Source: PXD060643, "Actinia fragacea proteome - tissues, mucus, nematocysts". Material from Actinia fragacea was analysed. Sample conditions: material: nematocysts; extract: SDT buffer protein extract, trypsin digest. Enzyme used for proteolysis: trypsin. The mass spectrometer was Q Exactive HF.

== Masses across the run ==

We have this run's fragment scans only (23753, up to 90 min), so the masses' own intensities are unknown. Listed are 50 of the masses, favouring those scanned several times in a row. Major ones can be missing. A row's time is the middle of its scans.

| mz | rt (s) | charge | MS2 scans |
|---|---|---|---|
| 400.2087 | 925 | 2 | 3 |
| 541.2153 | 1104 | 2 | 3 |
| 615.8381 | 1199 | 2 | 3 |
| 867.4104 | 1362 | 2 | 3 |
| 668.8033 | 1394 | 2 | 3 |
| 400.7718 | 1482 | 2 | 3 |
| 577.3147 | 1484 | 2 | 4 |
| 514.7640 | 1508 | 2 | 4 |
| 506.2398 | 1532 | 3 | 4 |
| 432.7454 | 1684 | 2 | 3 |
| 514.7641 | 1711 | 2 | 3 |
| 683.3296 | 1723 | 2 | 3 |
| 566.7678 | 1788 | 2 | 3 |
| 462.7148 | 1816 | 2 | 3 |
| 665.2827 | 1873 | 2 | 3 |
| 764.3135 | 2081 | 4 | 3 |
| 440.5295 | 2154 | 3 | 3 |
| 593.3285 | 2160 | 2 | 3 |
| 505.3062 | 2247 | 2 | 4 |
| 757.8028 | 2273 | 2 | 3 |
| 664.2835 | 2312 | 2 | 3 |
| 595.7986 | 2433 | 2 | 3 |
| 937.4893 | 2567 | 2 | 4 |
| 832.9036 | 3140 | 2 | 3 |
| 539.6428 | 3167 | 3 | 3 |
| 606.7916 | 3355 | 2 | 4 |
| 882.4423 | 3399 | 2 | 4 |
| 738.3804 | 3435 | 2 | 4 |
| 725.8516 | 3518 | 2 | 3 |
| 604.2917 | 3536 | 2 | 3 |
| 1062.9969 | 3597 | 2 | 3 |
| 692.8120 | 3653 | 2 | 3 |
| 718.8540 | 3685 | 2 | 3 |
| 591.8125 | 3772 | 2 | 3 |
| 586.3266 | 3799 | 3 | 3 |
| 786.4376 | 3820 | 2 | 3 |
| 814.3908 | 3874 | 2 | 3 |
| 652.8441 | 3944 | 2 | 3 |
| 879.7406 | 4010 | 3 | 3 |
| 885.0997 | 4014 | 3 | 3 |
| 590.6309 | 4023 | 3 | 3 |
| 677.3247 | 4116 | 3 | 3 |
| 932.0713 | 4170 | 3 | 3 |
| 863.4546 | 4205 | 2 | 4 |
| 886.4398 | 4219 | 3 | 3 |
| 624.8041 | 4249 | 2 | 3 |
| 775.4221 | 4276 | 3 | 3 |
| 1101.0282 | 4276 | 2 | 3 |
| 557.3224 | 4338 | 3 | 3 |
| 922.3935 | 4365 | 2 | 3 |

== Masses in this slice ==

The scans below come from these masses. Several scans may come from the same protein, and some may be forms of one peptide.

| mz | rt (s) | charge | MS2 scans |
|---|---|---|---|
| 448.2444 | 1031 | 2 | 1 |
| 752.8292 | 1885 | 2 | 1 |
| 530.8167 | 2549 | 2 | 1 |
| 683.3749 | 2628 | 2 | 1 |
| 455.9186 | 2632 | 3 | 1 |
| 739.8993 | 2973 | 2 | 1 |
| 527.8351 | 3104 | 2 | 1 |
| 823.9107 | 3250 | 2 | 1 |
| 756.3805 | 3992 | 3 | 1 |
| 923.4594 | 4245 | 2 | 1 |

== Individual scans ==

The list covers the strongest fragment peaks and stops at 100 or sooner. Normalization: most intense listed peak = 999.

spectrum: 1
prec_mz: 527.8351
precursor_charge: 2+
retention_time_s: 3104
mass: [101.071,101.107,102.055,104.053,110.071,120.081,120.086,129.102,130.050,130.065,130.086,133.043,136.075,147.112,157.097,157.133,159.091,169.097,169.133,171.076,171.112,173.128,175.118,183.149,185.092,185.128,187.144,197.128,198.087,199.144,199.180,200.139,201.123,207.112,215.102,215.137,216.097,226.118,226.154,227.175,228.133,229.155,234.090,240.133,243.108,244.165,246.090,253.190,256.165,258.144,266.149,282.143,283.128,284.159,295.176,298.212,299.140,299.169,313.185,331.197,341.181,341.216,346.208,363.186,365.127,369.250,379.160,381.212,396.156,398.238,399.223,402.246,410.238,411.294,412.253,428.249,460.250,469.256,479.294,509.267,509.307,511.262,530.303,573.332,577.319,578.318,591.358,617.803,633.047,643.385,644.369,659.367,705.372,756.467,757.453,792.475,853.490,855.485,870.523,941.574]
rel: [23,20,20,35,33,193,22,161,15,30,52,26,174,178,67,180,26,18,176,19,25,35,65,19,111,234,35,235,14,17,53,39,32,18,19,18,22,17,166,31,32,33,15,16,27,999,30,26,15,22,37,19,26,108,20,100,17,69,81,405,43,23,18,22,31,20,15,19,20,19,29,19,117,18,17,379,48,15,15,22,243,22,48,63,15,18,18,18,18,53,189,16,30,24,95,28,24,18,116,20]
Interpreted peaks:
- 101.071: imm(Q)
- 101.107: imm(K)
- 129.102: y1-18
- 130.086: y1-17
- 147.112: y1
- 157.133: a2
- 185.128: b2
- 200.139: y2-18
- 201.123: y2-17
- 298.212: b3
- 346.208: y3
- 411.294: b4
- 460.250: y4
- 573.332: y5
- 644.369: y6
- 757.453: y7
- 941.574: y9
Sequence: LALLALNQAK
Confidence: 0.99
Source protein: Tetratricopeptide repeat protein 37-like isoform X2 (LOC116289145, A0A6P8H658, Actinia tenebrosa)

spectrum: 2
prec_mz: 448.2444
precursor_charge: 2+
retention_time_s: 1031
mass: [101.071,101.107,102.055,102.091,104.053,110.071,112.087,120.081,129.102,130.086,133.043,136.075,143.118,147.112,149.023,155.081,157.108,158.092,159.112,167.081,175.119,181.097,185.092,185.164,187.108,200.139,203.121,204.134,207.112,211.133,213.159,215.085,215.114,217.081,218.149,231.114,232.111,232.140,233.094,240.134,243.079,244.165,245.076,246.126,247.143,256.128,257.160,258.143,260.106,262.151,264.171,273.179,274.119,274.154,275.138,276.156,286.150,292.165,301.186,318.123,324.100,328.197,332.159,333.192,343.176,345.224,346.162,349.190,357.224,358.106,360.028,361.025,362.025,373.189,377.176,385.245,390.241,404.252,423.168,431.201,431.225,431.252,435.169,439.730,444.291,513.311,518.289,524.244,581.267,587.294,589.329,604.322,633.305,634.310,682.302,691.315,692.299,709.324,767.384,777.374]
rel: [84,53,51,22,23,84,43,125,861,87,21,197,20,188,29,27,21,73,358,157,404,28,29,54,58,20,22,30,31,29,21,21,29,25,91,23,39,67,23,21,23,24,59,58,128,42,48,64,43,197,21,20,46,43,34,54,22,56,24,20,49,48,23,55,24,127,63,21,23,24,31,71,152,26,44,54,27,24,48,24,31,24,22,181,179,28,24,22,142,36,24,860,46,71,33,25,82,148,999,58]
Interpreted peaks:
- 101.107: a1
- 112.087: imm(R-17)
- 133.043: imm(C(cam))
- 136.075: imm(Y)
- 157.108: y1-18
- 158.092: y1-17
- 175.119: y1
- 215.114: y2-17
- 232.140: y2
- 264.171: a2
- 274.154: b2-18
- 275.138: b2-17
- 292.165: b2
- 328.197: y3-17
- 345.224: y3
- 373.189: C[+57.0215]VL internal
- 423.168: YC[+57.0215]V internal
- 435.169: b3-17
- 439.730: precursor-17^2
- 444.291: y4
- 587.294: y5-17
- 604.322: y5
- 767.384: y6
Sequence: KYC[+57.0215]VLGR
Confidence: 0.99
Source protein: Large ribosomal subunit protein uL13 (LOC116306645, A0A6P8IZI8, Actinia tenebrosa)

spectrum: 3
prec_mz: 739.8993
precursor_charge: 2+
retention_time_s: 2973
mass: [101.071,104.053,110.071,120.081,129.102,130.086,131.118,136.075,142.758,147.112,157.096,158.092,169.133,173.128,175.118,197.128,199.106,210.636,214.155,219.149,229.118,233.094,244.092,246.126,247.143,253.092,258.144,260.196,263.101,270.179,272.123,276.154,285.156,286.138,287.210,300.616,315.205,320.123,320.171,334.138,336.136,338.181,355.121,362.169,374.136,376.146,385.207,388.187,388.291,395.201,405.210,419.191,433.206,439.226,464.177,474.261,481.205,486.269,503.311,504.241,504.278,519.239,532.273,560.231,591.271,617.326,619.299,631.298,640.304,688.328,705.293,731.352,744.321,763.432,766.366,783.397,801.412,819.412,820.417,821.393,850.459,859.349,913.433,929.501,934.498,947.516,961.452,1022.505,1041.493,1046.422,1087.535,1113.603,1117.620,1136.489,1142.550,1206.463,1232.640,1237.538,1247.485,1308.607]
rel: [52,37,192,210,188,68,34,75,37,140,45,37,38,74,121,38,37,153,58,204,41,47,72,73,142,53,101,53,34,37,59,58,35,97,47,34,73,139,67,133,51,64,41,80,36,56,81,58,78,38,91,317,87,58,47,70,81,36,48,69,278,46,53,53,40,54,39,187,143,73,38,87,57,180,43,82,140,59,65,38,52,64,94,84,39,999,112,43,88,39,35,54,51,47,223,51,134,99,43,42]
Interpreted peaks:
- 120.081: imm(F)
- 129.102: y1-18
- 130.086: y1-17
- 136.075: imm(Y)
- 147.112: y1
- 219.149: a2
- 247.143: b2
- 260.196: y2
- 286.138: DGI internal
- 320.123: FDG internal
- 362.169: b3
- 376.146: PYD internal
- 388.291: y3
- 419.191: b4
- 433.206: FDGI internal
- 474.261: y8^2
- 503.311: y4
- 504.241: PYDK internal
- 504.278: a5
- 532.273: b5
- 560.231: PSPYD internal
- 617.326: PYDKI internal
- 688.328: PSPYDK internal
- 763.432: y6
- 850.459: y7
- 929.501: y8-18
- 947.516: y8
- 1117.620: y10
- 1232.640: y11
Sequence: VFDGIPSPYDKIK
Confidence: 0.99
Source protein: Large ribosomal subunit protein uL13 (LOC116306645, A0A6P8IZI8, Actinia tenebrosa)

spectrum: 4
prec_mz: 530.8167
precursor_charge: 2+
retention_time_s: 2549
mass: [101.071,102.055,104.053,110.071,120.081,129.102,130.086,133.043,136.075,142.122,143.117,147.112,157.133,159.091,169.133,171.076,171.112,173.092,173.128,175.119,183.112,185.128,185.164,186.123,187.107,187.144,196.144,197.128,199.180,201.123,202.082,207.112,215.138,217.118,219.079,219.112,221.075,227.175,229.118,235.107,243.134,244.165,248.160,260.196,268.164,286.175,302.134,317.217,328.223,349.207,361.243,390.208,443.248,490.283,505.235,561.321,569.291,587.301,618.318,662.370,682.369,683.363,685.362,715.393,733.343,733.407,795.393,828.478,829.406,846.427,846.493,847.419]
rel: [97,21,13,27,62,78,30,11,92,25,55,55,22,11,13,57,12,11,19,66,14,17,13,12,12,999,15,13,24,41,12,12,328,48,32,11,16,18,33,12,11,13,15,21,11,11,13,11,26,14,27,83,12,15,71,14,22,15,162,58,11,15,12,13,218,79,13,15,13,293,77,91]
Interpreted peaks:
- 102.055: imm(E)
- 129.102: y1-18
- 130.086: y1-17
- 147.112: y1
- 157.133: LA-28 internal
- 173.092: AT internal
- 185.128: LA internal
- 187.144: a2
- 197.128: b2-18
- 199.180: IL-28 internal
- 215.138: b2
- 227.175: IL internal
- 260.196: y2
- 268.164: LAT-18 internal
- 286.175: LAT internal
- 302.134: TAE internal
- 328.223: b3
- 361.243: y3
- 490.283: y4
- 561.321: y5
- 662.370: y6
- 682.369: b7-18
- 715.393: y7-18
- 733.407: y7
- 828.478: y8-18
- 846.493: y8
Sequence: TILATAETLK
Confidence: 0.99
Source protein: Myb-like protein X (LOC116293919, A0A6P8HNM3, Actinia tenebrosa)
Probable second peptide in the scan: TLLDIDNTR, 2+, precursor 530.79. Ions: y1 175.119, y3 390.208, b4 443.248, y4 505.235, y5 618.318, y6 733.343, y7 846.427

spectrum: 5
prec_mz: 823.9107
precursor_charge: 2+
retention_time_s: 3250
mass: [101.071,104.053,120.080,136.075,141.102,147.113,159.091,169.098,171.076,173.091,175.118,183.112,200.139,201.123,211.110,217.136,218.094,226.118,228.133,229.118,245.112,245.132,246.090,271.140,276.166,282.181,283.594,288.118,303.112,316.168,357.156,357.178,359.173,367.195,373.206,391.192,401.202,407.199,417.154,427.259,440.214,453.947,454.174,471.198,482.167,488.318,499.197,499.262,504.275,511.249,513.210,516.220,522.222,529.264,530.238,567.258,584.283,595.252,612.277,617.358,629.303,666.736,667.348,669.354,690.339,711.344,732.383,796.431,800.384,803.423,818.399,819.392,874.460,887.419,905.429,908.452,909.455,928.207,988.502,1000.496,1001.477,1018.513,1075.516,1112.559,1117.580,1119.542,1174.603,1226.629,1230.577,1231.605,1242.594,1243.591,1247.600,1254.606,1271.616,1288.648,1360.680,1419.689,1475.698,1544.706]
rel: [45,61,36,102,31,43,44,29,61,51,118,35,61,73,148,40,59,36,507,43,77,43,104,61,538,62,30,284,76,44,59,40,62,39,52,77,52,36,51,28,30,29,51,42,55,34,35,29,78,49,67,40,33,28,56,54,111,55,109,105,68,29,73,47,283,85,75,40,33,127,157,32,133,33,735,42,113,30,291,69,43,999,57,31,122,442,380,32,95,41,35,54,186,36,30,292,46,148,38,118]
Interpreted peaks:
- 101.071: imm(Q)
- 104.053: imm(M)
- 175.118: y1
- 183.112: LS-18 internal
- 200.139: a2
- 201.123: LS internal
- 211.110: b2-17
- 218.094: NM-28 internal
- 228.133: b2
- 229.118: LD internal
- 246.090: NM internal
- 271.140: NGV internal
- 276.166: y2
- 303.112: MNG internal
- 359.173: b3
- 391.192: y3
- 417.154: NMNG internal
- 504.275: y4
- 513.210: b5-17
- 530.238: b5
- 612.277: b6-17
- 629.303: b6
- 690.339: y6
- 800.384: y7-18
- 818.399: y7
- 887.419: y8-18
- 905.429: y8
- 1000.496: y9-18
- 1001.477: y9-17
- 1018.513: y9
- 1117.580: y10
- 1174.603: y11
- 1271.616: y12-17
- 1288.648: y12
- 1419.689: y13
Sequence: INMNGVLSQGELDTR
Confidence: 0.99
Source protein: Ubiquitin-conjugating enzyme E2 variant 1-like (LOC116297361, A0A6P8I8M2, Actinia tenebrosa)
Probable second peptide in the scan: TADLQMNAADESLLR, 2+, precursor 824.40. Ions: b2 173.091, b3 288.118, b4 401.202, y4 488.318, b5 529.264, y5 617.358, y6 732.383, y7 803.423, y8 874.460, y9 988.502, y10 1119.542, y11 1247.600, y12 1360.680

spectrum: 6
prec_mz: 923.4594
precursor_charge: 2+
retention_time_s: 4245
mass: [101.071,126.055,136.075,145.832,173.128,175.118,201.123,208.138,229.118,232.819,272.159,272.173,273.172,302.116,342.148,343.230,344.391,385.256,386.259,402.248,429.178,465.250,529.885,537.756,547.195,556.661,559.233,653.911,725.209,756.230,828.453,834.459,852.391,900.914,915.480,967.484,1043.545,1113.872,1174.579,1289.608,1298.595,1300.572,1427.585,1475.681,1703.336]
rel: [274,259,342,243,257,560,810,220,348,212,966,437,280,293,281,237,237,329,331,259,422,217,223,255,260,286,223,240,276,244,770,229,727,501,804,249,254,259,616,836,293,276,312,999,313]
Interpreted peaks:
- 101.071: imm(Q)
- 173.128: a2
- 175.118: y1
- 201.123: b2
- 229.118: DI internal
- 272.159: b3
- 402.248: y3
- 828.453: y7
- 915.480: y8
- 1043.545: y9
- 1174.579: y10
- 1289.608: y11
- 1475.681: y12
Sequence: SIAVWDMQSPTDINLR
Confidence: 0.99
Source protein: F-box/WD repeat-containing protein 1A-like isoform X1 (LOC116308969, A0A6P8JCM4, Actinia tenebrosa)

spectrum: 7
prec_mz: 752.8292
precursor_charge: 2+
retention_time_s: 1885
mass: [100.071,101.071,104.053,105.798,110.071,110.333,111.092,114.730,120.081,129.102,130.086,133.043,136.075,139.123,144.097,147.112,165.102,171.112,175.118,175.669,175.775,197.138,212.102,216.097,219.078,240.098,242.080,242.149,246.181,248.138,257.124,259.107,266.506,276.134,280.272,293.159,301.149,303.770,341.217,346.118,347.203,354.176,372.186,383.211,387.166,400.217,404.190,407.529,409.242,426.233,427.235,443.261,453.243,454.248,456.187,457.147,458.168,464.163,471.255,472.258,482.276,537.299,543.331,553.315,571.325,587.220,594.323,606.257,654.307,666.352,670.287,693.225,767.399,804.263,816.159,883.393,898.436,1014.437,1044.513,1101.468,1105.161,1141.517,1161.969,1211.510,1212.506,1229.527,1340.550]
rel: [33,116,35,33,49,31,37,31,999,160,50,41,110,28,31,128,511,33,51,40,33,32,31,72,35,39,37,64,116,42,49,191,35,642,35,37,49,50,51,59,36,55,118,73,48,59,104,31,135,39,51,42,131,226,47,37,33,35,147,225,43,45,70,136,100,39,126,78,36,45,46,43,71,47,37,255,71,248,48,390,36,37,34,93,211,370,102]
Interpreted peaks:
- 101.071: imm(Q)
- 104.053: imm(M)
- 120.081: imm(F)
- 129.102: y1-18
- 130.086: y1-17
- 133.043: imm(C(cam))
- 136.075: imm(Y)
- 147.112: y1
- 216.097: QS internal
- 219.078: SM internal
- 246.181: y2
- 248.138: a2
- 257.124: QQ internal
- 259.107: b2-17
- 276.134: b2
- 346.118: C[+57.0215]GGA internal
- 387.166: b3-17
- 404.190: b3
- 409.242: y3
- 537.299: y5
- 594.323: y6
- 606.257: y11-18^2
- 670.287: y12-18^2
- 883.393: y8
- 1014.437: y9
- 1101.468: y10
- 1211.510: y11-18
- 1212.506: y11-17
- 1229.527: y11
Sequence: FQQSMEC[+57.0215]GGAYVK
Confidence: 0.99
Source protein: Calnexin-like (LOC116292589, A0A6P8HHA9, Actinia tenebrosa)

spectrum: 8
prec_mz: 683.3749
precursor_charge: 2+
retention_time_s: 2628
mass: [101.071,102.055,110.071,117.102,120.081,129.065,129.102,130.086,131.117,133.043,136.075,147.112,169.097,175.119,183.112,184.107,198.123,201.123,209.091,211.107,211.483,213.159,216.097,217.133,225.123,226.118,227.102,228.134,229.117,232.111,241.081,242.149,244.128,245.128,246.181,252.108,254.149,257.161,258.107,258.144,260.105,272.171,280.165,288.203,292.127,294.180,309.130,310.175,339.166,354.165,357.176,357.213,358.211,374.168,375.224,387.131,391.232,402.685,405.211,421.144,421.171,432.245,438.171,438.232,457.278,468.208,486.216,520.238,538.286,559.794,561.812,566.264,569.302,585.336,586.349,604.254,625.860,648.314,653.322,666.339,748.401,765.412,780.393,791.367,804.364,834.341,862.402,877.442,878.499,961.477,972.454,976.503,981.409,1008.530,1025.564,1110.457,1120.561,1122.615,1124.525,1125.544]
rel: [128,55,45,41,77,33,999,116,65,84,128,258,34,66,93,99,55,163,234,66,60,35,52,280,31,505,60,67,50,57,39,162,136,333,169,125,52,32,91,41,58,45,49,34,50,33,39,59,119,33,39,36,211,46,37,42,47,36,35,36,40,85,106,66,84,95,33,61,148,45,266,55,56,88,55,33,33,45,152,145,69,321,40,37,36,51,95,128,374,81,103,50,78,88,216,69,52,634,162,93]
Interpreted peaks:
- 101.071: imm(Q)
- 102.055: imm(E)
- 120.081: imm(F)
- 129.102: y1-18
- 130.086: y1-17
- 136.075: imm(Y)
- 147.112: y1
- 226.118: b2-18
- 227.102: b2-17
- 244.128: b2
- 246.181: y2
- 357.213: y3-18
- 358.211: PFI internal
- 375.224: y3
- 421.171: QYE internal
- 457.278: PFIV internal
- 520.238: VQYE internal
- 538.286: y4
- 561.812: y9^2
- 585.336: PFIVQ internal
- 625.860: y10^2
- 666.339: y5
- 748.401: PFIVQY internal
- 765.412: y6
- 878.499: y7
- 1008.530: y8-17
- 1025.564: y8
- 1120.561: b9
- 1122.615: y9
Sequence: DKPFIVQYEVK
Confidence: 0.99
Source protein: Calnexin-like (LOC116292589, A0A6P8HHA9, Actinia tenebrosa)

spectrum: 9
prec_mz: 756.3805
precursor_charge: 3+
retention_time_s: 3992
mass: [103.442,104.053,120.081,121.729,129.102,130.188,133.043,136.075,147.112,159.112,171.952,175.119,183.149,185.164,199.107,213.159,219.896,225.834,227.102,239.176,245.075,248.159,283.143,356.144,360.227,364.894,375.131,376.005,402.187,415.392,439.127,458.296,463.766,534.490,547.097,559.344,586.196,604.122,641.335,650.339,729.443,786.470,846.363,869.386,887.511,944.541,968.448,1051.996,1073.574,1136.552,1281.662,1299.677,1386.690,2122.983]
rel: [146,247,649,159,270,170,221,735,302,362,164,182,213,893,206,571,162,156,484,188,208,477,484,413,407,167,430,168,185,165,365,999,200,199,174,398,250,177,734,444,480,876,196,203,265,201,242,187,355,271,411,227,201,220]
Interpreted peaks:
- 120.081: imm(F)
- 129.102: y1-18
- 133.043: imm(C(cam))
- 136.075: imm(Y)
- 147.112: y1
- 185.164: a2
- 199.107: TP internal
- 213.159: b2
- 227.102: PE internal
- 248.159: y2
- 356.144: PEE internal
- 360.227: b3
- 375.131: C[+57.0215]DV internal
- 439.127: YC[+57.0215]D internal
- 458.296: y4
- 463.766: y10-18^2
- 559.344: y5
- 586.196: FYC[+57.0215]D internal
- 641.335: y13-18^2
- 650.339: y13^2
- 729.443: y7
- 786.470: y8
- 887.511: y9
- 944.541: y10
- 968.448: b8
- 1073.574: y11
- 1281.662: y13-18
- 1299.677: y13
Sequence: VIFYC[+57.0215]DVAPEEGTGGLTPITK
Confidence: 0.98
Source protein: Uncharacterized protein LOC116301635 (LOC116301635, A0A6P8IIL5, Actinia tenebrosa)

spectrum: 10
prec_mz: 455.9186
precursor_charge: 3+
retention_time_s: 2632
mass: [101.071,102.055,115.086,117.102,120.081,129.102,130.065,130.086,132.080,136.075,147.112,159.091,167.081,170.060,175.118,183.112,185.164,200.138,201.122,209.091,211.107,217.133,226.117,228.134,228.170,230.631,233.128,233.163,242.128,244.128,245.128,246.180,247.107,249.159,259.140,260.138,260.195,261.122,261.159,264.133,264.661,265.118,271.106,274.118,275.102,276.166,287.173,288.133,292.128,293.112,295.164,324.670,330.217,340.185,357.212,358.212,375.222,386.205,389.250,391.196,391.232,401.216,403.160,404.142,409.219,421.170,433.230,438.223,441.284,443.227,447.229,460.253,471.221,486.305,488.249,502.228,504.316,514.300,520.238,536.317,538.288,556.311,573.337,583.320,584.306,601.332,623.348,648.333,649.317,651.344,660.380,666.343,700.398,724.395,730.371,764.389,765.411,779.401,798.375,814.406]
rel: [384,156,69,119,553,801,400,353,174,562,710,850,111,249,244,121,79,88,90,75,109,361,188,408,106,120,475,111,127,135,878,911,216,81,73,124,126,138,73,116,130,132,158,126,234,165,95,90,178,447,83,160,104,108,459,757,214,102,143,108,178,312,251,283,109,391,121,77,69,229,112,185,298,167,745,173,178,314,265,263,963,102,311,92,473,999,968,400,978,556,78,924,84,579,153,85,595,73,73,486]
Same neutral mass as scan 8, at another charge and at about the same time. Recurring here: scan 8's b2, y1, y2, y3, y4, y5 and y6.
Interpreted peaks:
- 101.071: imm(Q)
- 102.055: imm(E)
- 120.081: imm(F)
- 129.102: y1-18
- 130.086: y1-17
- 136.075: imm(Y)
- 147.112: y1
- 226.117: b2-18
- 228.170: y2-18
- 244.128: b2
- 246.180: y2
- 324.670: y5-18^2
- 357.212: y3-18
- 358.212: PFI internal
- 375.222: y3
- 391.196: VQY internal
- 403.160: QYE-18 internal
- 421.170: QYE internal
- 460.253: a4
- 471.221: b4-17
- 486.305: KPFI internal
- 488.249: b4
- 520.238: VQYE internal
- 538.288: y4
- 573.337: a5
- 583.320: b5-18
- 584.306: b5-17
- 601.332: b5
- 648.333: y5-18
- 649.317: y5-17
- 666.343: y5
- 700.398: b6
- 765.411: y6
Sequence: DKPFIVQYEVK
Confidence: 0.99
Source protein: Calnexin-like (LOC116292589, A0A6P8HHA9, Actinia tenebrosa)

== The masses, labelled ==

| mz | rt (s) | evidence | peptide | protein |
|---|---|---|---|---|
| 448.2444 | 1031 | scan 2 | KYC[+57.0215]VLGR | Large ribosomal subunit protein uL13 (A0A6P8IZI8) |
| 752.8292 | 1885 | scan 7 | FQQSMEC[+57.0215]GGAYVK | Calnexin-like (A0A6P8HHA9) |
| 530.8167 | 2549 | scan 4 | TILATAETLK | Myb-like protein X (A0A6P8HNM3) |
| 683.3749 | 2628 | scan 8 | DKPFIVQYEVK | Calnexin-like (A0A6P8HHA9) |
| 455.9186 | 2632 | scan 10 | DKPFIVQYEVK | Calnexin-like (A0A6P8HHA9) |
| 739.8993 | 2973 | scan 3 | VFDGIPSPYDKIK | Large ribosomal subunit protein uL13 (A0A6P8IZI8) |
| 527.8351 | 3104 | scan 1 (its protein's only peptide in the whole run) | LALLALNQAK | Tetratricopeptide repeat protein 37-like isoform X2 (A0A6P8H658) (rests on one peptide) |
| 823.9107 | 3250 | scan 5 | INMNGVLSQGELDTR | Ubiquitin-conjugating enzyme E2 variant 1-like (A0A6P8I8M2) |
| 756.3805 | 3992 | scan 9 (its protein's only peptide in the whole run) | VIFYC[+57.0215]DVAPEEGTGGLTPITK | Uncharacterized protein LOC116301635 (A0A6P8IIL5) (rests on one peptide) |
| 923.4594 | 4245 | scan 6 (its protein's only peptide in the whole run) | SIAVWDMQSPTDINLR | F-box/WD repeat-containing protein 1A-like isoform X1 (A0A6P8JCM4) (rests on one peptide) |

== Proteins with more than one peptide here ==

- Scans 2 and 3: 2 peptides of Large ribosomal subunit protein uL13 (LOC116306645, A0A6P8IZI8, Actinia tenebrosa). These scans cover residues 104-116 and 134-140 of its 201 residues.
- Scans 7, 8 and 10: 2 peptides of Calnexin-like (LOC116292589, A0A6P8HHA9, Actinia tenebrosa). These scans cover residues 159-182 of its 595 residues.